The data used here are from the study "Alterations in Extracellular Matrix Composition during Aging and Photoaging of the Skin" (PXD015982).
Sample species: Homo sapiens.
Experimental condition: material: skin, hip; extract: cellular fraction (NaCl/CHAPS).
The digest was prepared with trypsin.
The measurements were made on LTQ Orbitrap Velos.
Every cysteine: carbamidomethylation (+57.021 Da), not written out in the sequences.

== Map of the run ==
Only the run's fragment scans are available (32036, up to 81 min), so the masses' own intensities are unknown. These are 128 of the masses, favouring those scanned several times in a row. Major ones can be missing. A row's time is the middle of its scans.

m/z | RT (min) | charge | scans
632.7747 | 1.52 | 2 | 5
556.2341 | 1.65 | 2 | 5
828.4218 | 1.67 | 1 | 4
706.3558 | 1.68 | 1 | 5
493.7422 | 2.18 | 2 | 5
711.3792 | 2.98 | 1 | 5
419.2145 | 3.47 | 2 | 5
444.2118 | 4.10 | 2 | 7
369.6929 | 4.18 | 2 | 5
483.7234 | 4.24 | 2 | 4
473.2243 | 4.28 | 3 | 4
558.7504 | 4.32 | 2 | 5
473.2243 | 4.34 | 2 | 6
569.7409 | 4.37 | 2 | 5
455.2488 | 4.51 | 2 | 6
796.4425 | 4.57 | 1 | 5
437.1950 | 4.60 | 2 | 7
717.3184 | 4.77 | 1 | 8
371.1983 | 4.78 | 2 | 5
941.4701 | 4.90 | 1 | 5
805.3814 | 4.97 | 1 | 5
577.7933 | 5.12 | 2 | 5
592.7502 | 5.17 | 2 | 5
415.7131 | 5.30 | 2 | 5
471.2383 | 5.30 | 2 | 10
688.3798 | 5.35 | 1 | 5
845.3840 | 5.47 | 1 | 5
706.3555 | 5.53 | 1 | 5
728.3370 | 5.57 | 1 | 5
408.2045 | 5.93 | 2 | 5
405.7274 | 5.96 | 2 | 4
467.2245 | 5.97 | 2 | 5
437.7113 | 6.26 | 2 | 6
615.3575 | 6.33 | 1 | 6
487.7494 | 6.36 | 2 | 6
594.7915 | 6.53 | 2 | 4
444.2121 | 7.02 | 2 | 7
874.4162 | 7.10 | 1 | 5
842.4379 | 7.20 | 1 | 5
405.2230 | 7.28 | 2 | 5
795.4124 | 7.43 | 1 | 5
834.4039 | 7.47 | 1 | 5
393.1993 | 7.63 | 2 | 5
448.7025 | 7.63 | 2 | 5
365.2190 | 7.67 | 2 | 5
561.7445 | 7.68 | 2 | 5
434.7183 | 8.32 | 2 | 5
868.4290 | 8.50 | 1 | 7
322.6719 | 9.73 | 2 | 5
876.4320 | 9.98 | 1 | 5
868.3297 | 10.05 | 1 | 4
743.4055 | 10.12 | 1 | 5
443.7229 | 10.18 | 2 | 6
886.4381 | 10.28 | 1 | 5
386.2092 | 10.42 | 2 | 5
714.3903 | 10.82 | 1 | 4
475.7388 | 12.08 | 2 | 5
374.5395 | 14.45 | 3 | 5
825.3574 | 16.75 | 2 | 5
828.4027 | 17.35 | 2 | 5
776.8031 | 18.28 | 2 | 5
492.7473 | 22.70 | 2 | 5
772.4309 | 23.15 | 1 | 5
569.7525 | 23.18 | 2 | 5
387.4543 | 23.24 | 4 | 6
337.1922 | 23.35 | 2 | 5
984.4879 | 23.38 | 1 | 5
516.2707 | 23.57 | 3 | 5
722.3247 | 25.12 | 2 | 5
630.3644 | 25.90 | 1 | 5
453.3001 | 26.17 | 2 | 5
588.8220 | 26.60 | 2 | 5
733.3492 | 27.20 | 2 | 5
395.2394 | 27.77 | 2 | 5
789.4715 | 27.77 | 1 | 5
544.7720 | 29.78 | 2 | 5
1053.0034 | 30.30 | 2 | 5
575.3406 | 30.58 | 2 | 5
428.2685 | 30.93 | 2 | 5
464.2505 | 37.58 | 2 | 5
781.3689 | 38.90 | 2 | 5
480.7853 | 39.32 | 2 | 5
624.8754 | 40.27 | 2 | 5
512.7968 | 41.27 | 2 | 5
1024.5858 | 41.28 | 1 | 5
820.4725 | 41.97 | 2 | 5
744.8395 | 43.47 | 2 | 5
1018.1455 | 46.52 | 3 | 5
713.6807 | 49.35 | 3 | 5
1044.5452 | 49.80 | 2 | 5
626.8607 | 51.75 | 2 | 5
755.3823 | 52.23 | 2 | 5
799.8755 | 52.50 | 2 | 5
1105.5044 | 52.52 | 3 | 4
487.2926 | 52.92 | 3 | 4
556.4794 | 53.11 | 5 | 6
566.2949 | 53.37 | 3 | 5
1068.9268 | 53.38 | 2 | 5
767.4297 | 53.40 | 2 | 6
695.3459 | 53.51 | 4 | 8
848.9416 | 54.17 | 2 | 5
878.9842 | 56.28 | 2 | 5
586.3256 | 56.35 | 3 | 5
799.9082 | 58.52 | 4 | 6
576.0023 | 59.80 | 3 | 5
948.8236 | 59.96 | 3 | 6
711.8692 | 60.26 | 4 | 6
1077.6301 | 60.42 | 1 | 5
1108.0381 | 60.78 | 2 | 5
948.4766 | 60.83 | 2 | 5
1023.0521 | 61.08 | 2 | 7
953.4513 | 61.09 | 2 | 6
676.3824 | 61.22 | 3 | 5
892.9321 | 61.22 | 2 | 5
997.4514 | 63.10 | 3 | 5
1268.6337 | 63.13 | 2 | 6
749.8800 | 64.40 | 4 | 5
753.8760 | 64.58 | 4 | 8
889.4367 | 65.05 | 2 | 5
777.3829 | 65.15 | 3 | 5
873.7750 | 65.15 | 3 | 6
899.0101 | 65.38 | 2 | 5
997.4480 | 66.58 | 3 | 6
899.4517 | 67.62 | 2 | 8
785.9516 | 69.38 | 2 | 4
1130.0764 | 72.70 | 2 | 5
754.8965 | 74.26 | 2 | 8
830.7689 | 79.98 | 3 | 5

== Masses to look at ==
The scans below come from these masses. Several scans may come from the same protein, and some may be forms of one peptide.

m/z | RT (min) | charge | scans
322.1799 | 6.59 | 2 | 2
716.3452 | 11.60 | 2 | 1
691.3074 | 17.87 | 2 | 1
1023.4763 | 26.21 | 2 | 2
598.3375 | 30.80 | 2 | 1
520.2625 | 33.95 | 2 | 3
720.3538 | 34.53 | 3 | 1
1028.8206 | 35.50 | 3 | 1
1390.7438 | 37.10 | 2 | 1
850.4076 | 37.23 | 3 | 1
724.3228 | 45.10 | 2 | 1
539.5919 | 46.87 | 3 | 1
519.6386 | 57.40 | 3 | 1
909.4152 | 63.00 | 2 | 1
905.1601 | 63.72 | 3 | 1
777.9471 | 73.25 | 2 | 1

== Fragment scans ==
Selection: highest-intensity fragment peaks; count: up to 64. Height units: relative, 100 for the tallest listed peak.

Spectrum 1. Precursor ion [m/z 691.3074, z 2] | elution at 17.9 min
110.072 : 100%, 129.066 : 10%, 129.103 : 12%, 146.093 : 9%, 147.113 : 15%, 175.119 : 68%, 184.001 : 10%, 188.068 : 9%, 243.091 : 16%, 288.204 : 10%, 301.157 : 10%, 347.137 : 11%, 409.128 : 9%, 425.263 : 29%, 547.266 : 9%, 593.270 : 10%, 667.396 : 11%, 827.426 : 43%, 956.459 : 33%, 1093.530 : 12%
Assigned peaks: 110.072 is Imm-H | 175.119 is y(1) | 288.204 is y(2) | 409.128 is b(3)-NH3 | 425.263 is y(3) | 547.266 is y(8)²⁺ | 667.396 is y(5) | 827.426 is y(6) | 956.459 is y(7) | 1093.530 is y(8)
Candidates:
1) QCHECIEHIR, 0.99

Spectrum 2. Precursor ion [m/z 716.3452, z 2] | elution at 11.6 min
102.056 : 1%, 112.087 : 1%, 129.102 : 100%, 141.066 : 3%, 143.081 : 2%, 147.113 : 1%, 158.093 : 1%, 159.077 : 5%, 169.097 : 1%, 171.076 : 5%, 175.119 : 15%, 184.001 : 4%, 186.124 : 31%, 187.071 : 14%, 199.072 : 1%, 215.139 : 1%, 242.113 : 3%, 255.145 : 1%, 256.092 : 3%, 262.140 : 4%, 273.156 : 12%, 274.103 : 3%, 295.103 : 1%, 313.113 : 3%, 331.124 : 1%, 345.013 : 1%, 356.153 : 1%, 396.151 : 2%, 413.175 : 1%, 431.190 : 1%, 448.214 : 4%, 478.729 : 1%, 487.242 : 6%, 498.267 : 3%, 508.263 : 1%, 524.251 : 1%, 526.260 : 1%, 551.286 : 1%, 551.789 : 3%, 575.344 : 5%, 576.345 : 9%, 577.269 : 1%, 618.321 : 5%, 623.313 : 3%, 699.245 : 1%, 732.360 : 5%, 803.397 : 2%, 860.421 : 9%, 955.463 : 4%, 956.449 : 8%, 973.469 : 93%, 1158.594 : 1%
Assigned peaks: 102.056 is Imm-E | 112.087 is Imm-R-NH3 | 143.081 is internal P[Oxidation]G-CO | 158.093 is y(1)-NH3 | 159.077 is a(2) | 171.076 is internal P[Oxidation]G | 175.119 is y(1) | 186.124 is internal GK | 187.071 is b(2) | 242.113 is internal P[Oxidation]GA | 255.145 is internal SGK-H2O | 256.092 is b(3)-H2O | 273.156 is internal SGK | 274.103 is b(3) | 313.113 is b(4)-H2O | 331.124 is b(4) | 413.175 is internal P[Oxidation]GANG | 431.190 is y(4)-NH3 | 448.214 is y(4) | 478.729 is y(10)-NH3²⁺ | 487.242 is y(10)²⁺ | 526.260 is internal P[Oxidation]GANGL | 551.286 is y(11)²⁺ | 618.321 is y(6) | 623.313 is y(13)²⁺ | 732.360 is y(7) | 803.397 is y(8) | 860.421 is y(9) | 955.463 is y(10)-H2O | 956.449 is y(10)-NH3 | 973.469 is y(10) | 1158.594 is y(12)
Candidates:
1) GESGKP[Oxidation]GANGLSGER, 0.90

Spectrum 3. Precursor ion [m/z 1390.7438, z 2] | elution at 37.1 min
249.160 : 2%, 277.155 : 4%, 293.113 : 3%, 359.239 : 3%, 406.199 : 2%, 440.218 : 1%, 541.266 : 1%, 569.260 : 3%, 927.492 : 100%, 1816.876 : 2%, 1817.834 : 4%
Assigned peaks: none made
Candidates: no confident match

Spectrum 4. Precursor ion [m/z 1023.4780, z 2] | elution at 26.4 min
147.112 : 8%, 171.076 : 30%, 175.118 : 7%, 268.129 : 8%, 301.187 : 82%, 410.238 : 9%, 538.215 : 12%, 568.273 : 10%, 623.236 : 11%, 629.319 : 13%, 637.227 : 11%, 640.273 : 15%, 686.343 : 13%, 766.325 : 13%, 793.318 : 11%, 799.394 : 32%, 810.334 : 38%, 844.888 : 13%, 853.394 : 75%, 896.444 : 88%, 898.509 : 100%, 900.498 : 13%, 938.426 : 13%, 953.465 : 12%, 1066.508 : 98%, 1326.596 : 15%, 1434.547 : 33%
Assigned peaks: 147.112 is y(1) | 171.076 is internal P[Oxidation]G | 268.129 is internal P[Oxidation]GP | 301.187 is y(3) | 629.319 is y(7) | 686.343 is y(8) | 799.394 is y(9) | 844.888 is y(19)-NH3²⁺ | 853.394 is y(19)²⁺ | 896.444 is y(10) | 938.426 is y(21)²⁺ | 953.465 is y(11) | 1066.508 is y(12)
Candidates:
1) GLP[Oxidation]GPP[Oxidation]GSNGNP[Oxidation]GPP[Oxidation]GPSGSPGK, 0.35

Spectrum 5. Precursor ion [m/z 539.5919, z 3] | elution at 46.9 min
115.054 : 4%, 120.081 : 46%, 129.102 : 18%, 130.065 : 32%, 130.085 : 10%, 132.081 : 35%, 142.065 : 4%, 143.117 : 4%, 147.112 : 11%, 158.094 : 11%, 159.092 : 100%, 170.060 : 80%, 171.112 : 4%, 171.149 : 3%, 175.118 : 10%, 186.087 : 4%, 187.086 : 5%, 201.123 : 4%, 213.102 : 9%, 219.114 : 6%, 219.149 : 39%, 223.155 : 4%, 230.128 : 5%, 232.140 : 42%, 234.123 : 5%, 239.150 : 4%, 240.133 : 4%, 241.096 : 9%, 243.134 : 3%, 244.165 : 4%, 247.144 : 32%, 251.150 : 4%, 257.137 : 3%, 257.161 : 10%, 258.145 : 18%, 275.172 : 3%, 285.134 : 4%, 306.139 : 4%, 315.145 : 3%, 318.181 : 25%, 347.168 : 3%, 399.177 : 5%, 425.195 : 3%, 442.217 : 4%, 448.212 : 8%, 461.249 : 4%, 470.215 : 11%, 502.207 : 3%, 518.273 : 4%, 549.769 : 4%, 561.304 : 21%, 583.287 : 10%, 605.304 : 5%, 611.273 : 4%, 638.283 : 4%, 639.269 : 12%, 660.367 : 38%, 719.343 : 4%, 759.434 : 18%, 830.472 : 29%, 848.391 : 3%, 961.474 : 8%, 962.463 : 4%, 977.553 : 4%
Assigned peaks: 120.081 is Imm-F | 129.102 is y(1)-H2O | 130.085 is y(1)-NH3 | 147.112 is y(1) | 159.092 is Imm-W | 230.128 is a(2) | 257.161 is y(2)-H2O | 258.145 is y(2)-NH3 | 275.172 is y(2) | 399.177 is internal NFH | 461.249 is y(3) | 470.215 is internal ANFH | 502.207 is b(4)-NH3 | 518.273 is y(4) | 549.769 is y(9)²⁺ | 605.304 is y(5) | 638.283 is b(5)-H2O | 639.269 is b(5)-NH3 | 719.343 is y(6) | 848.391 is y(7) | 961.474 is y(8)
Candidates:
1) WANFHLENSGWQK, 0.99
Probable co-eluting peptide: VFAVVITDGR/2 at m/z 538.81, with 175.118 is y(1) | 232.140 is y(2) | 247.144 is b(2) | 318.181 is b(3) | 347.168 is y(3) | 448.212 is y(4) | 660.367 is y(6) | 759.434 is y(7) | 830.472 is y(8)

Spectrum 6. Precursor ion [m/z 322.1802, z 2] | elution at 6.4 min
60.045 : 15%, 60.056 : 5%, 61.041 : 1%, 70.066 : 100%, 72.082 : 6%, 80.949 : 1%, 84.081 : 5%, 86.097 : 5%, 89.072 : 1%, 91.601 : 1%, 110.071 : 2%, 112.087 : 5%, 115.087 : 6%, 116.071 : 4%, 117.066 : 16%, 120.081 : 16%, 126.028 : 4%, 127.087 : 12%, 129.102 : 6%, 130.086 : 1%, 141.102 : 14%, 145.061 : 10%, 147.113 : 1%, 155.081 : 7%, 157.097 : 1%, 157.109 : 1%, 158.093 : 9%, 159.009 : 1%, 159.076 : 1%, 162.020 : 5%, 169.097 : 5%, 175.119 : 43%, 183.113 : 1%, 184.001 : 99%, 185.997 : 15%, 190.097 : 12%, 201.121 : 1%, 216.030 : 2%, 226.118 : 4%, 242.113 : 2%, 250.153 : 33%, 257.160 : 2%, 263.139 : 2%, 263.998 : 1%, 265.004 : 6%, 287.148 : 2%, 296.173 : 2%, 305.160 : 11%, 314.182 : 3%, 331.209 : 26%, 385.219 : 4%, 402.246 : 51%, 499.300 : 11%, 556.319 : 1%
Assigned peaks: 60.045 is a(1) | 70.066 is Imm-P | 72.082 is Imm-V | 112.087 is Imm-R-NH3 | 117.066 is a(2) | 127.087 is internal GP-CO | 129.102 is internal VG-CO | 141.102 is internal PA-CO | 145.061 is b(2) | 155.081 is internal GP | 157.097 is internal VG | 157.109 is y(1)-H2O | 158.093 is y(1)-NH3 | 169.097 is internal PA | 175.119 is y(1) | 226.118 is internal GPA | 242.113 is b(3) | 250.153 is y(5)²⁺ | 314.182 is y(3)-NH3 | 331.209 is y(3) | 385.219 is y(4)-NH3 | 402.246 is y(4) | 499.300 is y(5) | 556.319 is y(6)
Candidates:
1) SGPAVGR, 0.90
2) SGPAGVR, 0.05
The peaks leave doubt about the order of one residue pair.

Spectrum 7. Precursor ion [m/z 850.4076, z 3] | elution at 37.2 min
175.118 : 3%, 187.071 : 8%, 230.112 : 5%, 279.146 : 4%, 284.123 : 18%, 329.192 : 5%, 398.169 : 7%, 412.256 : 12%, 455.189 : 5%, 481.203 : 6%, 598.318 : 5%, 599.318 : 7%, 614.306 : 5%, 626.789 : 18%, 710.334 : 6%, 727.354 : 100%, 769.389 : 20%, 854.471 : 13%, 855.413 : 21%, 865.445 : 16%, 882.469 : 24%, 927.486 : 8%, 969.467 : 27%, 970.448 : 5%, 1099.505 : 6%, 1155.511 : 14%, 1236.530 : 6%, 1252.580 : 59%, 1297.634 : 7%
Assigned peaks: 175.118 is y(1) | 187.071 is b(2) | 230.112 is internal TGA | 279.146 is y(5)²⁺ | 284.123 is internal PGE | 329.192 is y(3) | 398.169 is b(5)-H2O | 412.256 is internal P[Oxidation]GLK | 455.189 is internal PGENG | 598.318 is internal P[Oxidation]GLKGE | 614.306 is y(6) | 626.789 is y(13)²⁺ | 710.334 is y(7)-NH3 | 727.354 is y(7) | 855.413 is y(9) | 1155.511 is y(12) | 1252.580 is y(13) | 1297.634 is b(14)
Candidates:
1) GETGAP[Oxidation]GLKGENGLPGENGAP[Oxidation]GPMGPR, 0.30

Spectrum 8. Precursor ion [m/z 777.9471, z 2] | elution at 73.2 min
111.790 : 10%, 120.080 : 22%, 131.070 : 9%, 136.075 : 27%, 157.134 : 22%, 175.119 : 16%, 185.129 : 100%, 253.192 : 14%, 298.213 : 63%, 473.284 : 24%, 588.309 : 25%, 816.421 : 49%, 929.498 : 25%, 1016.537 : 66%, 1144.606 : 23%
Assigned peaks: 157.134 is a(2) | 175.119 is y(1) | 185.129 is b(2) | 298.213 is b(3) | 473.284 is y(4) | 588.309 is y(5) | 816.421 is y(7) | 929.498 is y(8) | 1016.537 is y(9) | 1144.606 is y(10)
Candidates:
1) IALLQSLLDDANLR, 0.99

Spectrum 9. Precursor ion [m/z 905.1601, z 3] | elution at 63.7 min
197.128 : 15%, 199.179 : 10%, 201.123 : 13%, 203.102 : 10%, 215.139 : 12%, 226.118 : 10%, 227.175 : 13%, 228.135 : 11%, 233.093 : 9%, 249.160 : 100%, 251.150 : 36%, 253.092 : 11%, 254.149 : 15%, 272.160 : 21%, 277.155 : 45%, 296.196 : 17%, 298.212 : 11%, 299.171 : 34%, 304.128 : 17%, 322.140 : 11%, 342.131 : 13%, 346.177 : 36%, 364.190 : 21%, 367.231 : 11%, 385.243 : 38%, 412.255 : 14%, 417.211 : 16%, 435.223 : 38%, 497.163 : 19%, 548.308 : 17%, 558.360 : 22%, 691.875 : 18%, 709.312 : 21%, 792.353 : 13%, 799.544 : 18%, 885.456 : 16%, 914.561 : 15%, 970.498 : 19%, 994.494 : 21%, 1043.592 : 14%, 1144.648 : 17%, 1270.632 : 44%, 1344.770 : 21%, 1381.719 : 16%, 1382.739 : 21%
Assigned peaks: 199.179 is internal LI-CO | 201.123 is internal VT | 227.175 is internal LI | 228.135 is internal IN | 249.160 is a(2) | 251.150 is internal LH | 253.092 is internal HD | 254.149 is internal SAL-H2O | 272.160 is internal SAL | 277.155 is b(2) | 298.212 is internal ALI | 299.171 is internal INA | 304.128 is internal YSA-H2O | 322.140 is internal YSA | 346.177 is b(3)-H2O | 364.190 is b(3) | 385.243 is internal SALI | 412.255 is internal INAL | 417.211 is b(4)-H2O | 435.223 is b(4) | 497.163 is internal HDDE | 548.308 is b(5) | 558.360 is y(5) | 799.544 is y(7) | 914.561 is y(8) | 970.498 is y(17)²⁺ | 1043.592 is y(9) | 1144.648 is y(10) | 1270.632 is b(11) | 1344.770 is y(12)
Candidates:
1) IYSALILHDDEVTVTEDKINALIK, 0.99

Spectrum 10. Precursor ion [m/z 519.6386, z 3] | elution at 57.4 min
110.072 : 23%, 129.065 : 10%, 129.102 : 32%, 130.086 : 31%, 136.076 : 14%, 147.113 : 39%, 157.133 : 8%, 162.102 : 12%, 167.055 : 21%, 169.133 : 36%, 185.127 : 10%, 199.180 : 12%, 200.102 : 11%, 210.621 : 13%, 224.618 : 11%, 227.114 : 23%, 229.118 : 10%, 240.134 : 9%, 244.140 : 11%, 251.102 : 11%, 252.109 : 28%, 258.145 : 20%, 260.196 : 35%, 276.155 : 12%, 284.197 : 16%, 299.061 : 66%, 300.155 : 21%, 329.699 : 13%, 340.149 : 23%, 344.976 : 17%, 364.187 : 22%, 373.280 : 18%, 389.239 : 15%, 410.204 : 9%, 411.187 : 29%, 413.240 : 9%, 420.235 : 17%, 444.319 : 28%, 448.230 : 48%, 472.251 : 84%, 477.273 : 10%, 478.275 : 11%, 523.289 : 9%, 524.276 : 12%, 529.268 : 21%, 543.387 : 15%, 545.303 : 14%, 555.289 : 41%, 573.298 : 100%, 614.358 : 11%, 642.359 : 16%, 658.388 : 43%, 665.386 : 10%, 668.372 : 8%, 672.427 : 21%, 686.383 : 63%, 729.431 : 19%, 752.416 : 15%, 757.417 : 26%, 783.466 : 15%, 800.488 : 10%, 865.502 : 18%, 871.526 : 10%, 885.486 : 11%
Assigned peaks: 129.102 is y(1)-H2O | 130.086 is y(1)-NH3 | 147.113 is y(1) | 157.133 is internal LA-CO | 185.127 is internal LA | 200.102 is internal AQ | 227.114 is b(2)-NH3 | 229.118 is internal LD | 244.140 is b(2) | 260.196 is y(2) | 284.197 is internal VAL | 300.155 is internal EVA | 373.280 is y(3) | 413.240 is internal EVAL | 444.319 is y(4) | 472.251 is b(4) | 543.387 is y(5) | 545.303 is a(5) | 555.289 is b(5)-H2O | 573.298 is b(5) | 658.388 is a(6) | 668.372 is b(6)-H2O | 672.427 is y(6) | 686.383 is b(6) | 757.417 is b(7) | 783.466 is y(7)-NH3 | 800.488 is y(7) | 871.526 is y(8) | 885.486 is b(8)
Candidates:
1) SRLDTLAQEVALLK, 0.99
Probable co-eluting peptide: GAPVGGHILSYLLEK/3 at m/z 518.63, with 129.065 is b(2) | 276.155 is y(2) | 389.239 is y(3) | 665.386 is y(5) | 752.416 is y(6) | 865.502 is y(7)

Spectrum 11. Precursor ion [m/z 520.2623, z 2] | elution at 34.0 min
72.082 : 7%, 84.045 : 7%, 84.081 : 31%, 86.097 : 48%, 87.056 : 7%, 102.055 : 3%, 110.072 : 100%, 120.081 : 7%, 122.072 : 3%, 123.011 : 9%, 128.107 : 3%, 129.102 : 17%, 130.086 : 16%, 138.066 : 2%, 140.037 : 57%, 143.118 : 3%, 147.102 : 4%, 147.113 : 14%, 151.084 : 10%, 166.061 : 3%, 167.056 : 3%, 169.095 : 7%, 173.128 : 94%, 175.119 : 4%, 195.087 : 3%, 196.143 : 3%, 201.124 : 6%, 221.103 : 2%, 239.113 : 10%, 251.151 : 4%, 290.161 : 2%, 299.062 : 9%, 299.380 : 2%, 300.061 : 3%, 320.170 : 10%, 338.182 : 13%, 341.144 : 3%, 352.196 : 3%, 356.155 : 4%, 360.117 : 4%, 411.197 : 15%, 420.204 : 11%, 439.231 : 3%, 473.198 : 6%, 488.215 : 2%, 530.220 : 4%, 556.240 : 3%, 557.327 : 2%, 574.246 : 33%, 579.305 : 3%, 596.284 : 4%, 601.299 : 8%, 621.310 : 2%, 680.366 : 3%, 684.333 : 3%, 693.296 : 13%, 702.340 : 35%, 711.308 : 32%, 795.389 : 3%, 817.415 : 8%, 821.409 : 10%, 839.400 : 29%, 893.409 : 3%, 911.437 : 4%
Assigned peaks: 84.081 is Imm-K-NH3 | 86.097 is Imm-L/I | 110.072 is Imm-H | 129.102 is y(1)-H2O | 130.086 is y(1)-NH3 | 147.113 is y(1) | 251.151 is b(2) | 320.170 is b(3)-H2O | 338.182 is b(3) | 439.231 is b(4) | 684.333 is y(5)-H2O | 702.340 is y(5) | 893.409 is b(7)
Candidates:
1) HLSTHMWK, 0.90

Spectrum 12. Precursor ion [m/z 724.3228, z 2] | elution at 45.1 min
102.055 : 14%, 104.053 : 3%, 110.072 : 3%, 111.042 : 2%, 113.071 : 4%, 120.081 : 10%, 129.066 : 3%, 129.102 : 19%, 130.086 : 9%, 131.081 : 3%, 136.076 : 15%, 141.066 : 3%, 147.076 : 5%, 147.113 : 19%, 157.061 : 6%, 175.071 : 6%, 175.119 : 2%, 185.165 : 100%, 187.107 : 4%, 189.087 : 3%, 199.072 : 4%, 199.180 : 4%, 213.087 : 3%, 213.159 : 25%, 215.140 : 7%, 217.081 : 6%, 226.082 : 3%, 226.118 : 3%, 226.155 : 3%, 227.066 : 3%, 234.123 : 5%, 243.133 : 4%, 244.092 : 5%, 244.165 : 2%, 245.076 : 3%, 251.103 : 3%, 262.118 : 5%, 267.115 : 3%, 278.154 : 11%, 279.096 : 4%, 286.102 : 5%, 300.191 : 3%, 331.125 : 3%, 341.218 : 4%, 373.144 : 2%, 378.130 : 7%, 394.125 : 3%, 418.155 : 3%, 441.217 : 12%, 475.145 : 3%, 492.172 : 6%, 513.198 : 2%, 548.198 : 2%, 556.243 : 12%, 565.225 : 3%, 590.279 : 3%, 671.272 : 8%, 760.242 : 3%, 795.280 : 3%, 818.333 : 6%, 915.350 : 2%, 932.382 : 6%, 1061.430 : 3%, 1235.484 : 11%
Assigned peaks: 102.055 is Imm-E | 104.053 is Imm-M | 120.081 is Imm-F | 129.102 is y(1)-H2O | 130.086 is y(1)-NH3 | 136.076 is Imm-Y | 147.076 is internal SS-CO | 147.113 is y(1) | 157.061 is internal SS-H2O | 175.071 is internal SS | 185.165 is a(2) | 187.107 is internal VS | 189.087 is internal SE-CO | 199.072 is internal SE-H2O | 213.159 is b(2) | 217.081 is internal SE | 226.082 is internal EN-H2O | 234.123 is internal NF-CO | 244.092 is internal EN | 251.103 is internal DY-CO | 262.118 is internal NF | 278.154 is y(2) | 279.096 is internal DY | 300.191 is b(3) | 331.125 is internal SEN | 378.130 is internal FDD | 394.125 is internal DDY | 418.155 is internal SSEN | 441.217 is y(3) | 492.172 is internal NFDD | 556.243 is y(4) | 671.272 is y(5) | 818.333 is y(6) | 915.350 is y(7)-NH3 | 932.382 is y(7) | 1061.430 is y(8) | 1235.484 is y(10)
Candidates:
1) LVSSENFDDYMK, 0.99

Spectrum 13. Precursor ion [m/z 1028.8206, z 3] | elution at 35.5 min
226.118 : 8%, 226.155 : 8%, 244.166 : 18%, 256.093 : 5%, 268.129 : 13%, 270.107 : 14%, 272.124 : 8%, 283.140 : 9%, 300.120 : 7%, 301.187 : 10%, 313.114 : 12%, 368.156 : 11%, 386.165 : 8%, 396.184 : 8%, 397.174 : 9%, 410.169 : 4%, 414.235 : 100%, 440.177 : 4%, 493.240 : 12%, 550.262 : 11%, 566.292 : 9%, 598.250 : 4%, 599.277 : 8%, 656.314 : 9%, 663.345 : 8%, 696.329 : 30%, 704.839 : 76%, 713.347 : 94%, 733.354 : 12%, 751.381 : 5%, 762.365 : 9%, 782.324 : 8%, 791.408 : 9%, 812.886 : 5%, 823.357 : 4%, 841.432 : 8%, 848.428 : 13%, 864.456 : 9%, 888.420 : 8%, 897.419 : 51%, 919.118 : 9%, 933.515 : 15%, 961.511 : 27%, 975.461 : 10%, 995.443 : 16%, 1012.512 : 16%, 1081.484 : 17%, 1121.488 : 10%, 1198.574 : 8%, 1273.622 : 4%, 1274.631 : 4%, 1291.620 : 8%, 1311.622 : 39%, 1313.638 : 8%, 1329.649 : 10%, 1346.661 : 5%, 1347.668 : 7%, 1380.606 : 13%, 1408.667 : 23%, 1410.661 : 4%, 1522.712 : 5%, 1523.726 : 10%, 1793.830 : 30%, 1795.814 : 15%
Assigned peaks: 226.118 is internal PQ | 226.155 is y(2)-H2O | 244.166 is y(2) | 256.093 is b(3)-H2O | 268.129 is internal GPP[Oxidation] | 272.124 is internal P[Oxidation]GT | 283.140 is internal GPQ | 300.120 is internal P[Oxidation]GE | 301.187 is y(3) | 313.114 is b(4)-H2O | 386.165 is internal P[Oxidation]GTGG | 397.174 is internal PP[Oxidation]GE | 410.169 is b(5)-H2O | 414.235 is y(4) | 493.240 is internal PP[Oxidation]GPQ | 550.262 is internal PP[Oxidation]GPQG | 566.292 is internal P[Oxidation]GPQGL | 598.250 is b(7) | 599.277 is internal P[Oxidation]GENGK | 656.314 is y(13)²⁺ | 696.329 is y(7)-NH3 | 704.839 is y(14)²⁺ | 713.347 is y(7) | 733.354 is y(15)²⁺ | 823.357 is b(9) | 841.432 is y(8) | 888.420 is y(19)-H2O²⁺ | 897.419 is y(19)²⁺ | 975.461 is b(11)-H2O | 1012.512 is y(10) | 1198.574 is y(12) | 1273.622 is b(14)-H2O | 1274.631 is b(14)-H2O+i | 1291.620 is b(14) | 1311.622 is y(13) | 1408.667 is y(14) | 1522.712 is y(16) | 1793.830 is y(19)
Candidates:
1) GDTGPP[Oxidation]GPQGLQGLP[Oxidation]GTGGPP[Oxidation]GENGKP[Oxidation]GEP[Oxidation]GPK, 0.40

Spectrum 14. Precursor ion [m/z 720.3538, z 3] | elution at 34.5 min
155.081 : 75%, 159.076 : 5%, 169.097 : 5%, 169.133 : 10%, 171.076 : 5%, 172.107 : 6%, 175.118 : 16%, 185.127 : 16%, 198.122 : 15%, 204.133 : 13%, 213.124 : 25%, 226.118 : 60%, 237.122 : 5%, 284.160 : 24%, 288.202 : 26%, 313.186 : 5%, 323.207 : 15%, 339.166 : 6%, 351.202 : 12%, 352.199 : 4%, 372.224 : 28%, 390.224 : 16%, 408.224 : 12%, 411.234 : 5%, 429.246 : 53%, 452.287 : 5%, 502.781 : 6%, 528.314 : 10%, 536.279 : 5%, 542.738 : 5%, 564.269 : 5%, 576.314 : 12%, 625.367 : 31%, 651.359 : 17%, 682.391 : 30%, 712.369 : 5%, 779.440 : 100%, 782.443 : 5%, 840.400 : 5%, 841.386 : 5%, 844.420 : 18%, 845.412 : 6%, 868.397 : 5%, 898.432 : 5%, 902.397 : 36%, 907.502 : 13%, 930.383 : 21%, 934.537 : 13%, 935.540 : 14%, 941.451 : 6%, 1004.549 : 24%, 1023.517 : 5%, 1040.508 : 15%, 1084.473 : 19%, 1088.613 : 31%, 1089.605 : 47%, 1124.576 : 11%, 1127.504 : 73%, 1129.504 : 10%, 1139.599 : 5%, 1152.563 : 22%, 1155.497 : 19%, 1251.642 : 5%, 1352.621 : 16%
Assigned peaks: 204.133 is y(2) | 226.118 is internal PGA | 313.186 is y(7)²⁺ | 351.202 is internal PGPV | 372.224 is y(4) | 390.224 is y(9)²⁺ | 408.224 is internal PGPVG | 429.246 is y(5) | 528.314 is y(6) | 625.367 is y(7) | 682.391 is y(8) | 779.440 is y(9) | 1129.504 is b(13)
Candidates:
1) ENGSPGAPGAPGHPGPPGPVGPAGK, 0.90

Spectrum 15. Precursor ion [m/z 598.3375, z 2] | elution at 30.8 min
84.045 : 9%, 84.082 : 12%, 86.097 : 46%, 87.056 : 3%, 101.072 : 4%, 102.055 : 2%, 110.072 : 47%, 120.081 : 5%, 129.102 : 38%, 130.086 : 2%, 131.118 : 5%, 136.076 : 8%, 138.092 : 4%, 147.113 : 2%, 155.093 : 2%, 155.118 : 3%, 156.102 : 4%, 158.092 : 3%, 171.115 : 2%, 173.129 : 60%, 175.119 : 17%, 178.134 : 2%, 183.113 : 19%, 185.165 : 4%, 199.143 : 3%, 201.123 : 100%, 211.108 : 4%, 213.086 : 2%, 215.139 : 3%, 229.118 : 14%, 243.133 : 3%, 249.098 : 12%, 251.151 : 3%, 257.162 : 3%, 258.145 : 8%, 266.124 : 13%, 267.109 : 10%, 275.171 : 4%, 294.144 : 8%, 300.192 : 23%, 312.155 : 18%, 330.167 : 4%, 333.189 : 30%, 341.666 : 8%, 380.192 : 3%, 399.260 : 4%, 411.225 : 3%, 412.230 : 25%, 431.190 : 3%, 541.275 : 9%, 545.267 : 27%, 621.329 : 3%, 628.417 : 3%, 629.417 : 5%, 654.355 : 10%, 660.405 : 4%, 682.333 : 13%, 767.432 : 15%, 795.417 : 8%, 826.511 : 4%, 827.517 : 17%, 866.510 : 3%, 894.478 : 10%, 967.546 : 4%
Assigned peaks: 84.045 is Imm-E-H2O | 84.082 is Imm-K-NH3 | 86.097 is Imm-L/I | 101.072 is Imm-Q | 102.055 is a(1) | 110.072 is Imm-H | 129.102 is y(1)-H2O | 130.086 is y(1)-NH3 | 147.113 is y(1) | 201.123 is a(2) | 211.108 is b(2)-H2O | 215.139 is internal LE-CO | 229.118 is b(2) | 243.133 is internal LE | 249.098 is internal EH-H2O | 257.162 is y(2)-H2O | 258.145 is y(2)-NH3 | 266.124 is internal HQ | 267.109 is internal EH | 275.171 is y(2) | 300.192 is internal VTV | 312.155 is b(3)-H2O | 330.167 is b(3) | 380.192 is internal LEH | 411.225 is b(4)-H2O | 412.230 is y(3) | 541.275 is y(4) | 654.355 is y(5) | 767.432 is y(6) | 866.510 is y(7) | 967.546 is y(8)
Candidates:
1) EVTVLLEHQK, 0.99

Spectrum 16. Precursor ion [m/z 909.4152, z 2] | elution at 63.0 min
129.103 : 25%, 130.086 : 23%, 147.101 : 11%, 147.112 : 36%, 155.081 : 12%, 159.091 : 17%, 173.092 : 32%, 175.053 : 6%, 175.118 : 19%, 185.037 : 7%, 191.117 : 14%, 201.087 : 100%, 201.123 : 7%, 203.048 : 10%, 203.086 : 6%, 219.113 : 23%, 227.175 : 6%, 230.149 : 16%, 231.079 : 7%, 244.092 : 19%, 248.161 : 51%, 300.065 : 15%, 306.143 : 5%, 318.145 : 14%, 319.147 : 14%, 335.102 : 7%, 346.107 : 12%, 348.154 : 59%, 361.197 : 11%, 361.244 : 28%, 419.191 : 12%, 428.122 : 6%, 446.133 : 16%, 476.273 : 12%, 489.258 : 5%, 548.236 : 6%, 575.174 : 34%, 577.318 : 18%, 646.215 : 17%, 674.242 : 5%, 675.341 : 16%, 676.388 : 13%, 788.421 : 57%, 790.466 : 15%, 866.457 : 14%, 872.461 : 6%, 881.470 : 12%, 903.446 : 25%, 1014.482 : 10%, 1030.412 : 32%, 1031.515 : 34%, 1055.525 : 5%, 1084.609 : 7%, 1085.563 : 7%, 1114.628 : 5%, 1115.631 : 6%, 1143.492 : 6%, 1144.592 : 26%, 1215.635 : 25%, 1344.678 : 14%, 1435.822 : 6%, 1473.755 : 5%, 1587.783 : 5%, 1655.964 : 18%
Assigned peaks: 159.091 is Imm-W | 175.118 is y(1) | 231.079 is b(2)-H2O | 346.107 is b(3) | 361.197 is y(2) | 489.258 is y(3) | 674.242 is b(6) | 675.341 is y(4) | 788.421 is y(5) | 903.446 is y(6) | 1014.482 is y(7)-NH3 | 1030.412 is b(9) | 1031.515 is y(7) | 1143.492 is b(10) | 1144.592 is y(8) | 1215.635 is y(9) | 1344.678 is y(10)
Candidates:
1) M[Oxidation]TD[Dehydrated]QEAIQDLWQWR, 0.55
2) M[Oxidation]T[Dehydrated]DQEAIQDLWQWR, 0.35
Positional isomers that this scan does not fully resolve.

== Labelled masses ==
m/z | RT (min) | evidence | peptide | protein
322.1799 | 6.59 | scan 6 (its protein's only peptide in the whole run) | SGPAVGR | CCDC40 (or a close relative) (rests on one peptide)
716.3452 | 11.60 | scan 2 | GESGKP[Oxidation]GANGLSGER | COL3A1
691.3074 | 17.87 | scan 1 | QCHECIEHIR | CPVL
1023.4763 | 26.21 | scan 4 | GLP[Oxidation]GPP[Oxidation]GSNGNP[Oxidation]GPP[Oxidation]GPSGSPGK (only a guess) | COL3A1, if the peptide is right
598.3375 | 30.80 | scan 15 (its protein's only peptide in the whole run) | EVTVLLEHQK | DSC3 (rests on one peptide)
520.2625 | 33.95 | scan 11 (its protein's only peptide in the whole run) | HLSTHMWK | ATXN7L2 (rests on one peptide)
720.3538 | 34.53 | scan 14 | ENGSPGAPGAPGHPGPPGPVGPAGK | COL3A1
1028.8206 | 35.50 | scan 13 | GDTGPP[Oxidation]GPQGLQGLP[Oxidation]GTGGPP[Oxidation]GENGKP[Oxidation]GEP[Oxidation]GPK (only a guess) | COL3A1, if the peptide is right
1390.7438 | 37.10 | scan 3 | unknown | -
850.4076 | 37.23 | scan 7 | GETGAP[Oxidation]GLKGENGLPGENGAP[Oxidation]GPMGPR (only a guess) | COL3A1, if the peptide is right
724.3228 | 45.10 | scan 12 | LVSSENFDDYMK | FABP4 (or a close relative)
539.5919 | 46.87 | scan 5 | WANFHLENSGWQK | PLS3
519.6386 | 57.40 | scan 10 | SRLDTLAQEVALLK | CLEC3B
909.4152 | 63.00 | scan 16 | M[Oxidation]TD[Dehydrated]QEAIQDLWQWR (site uncertain) | NPM1
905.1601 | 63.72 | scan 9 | IYSALILHDDEVTVTEDKINALIK | RPLP1
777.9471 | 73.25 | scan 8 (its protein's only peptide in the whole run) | IALLQSLLDDANLR | HOOK3 (rests on one peptide)

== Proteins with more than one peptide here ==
- Scans 2 and 14: 2 peptides of Collagen alpha-1(III) chain (COL3A1, P02461). These scans cover residues 978-992 and 1036-1060 of its 1466 residues. Scans 4, 7 and 13 may belong here too.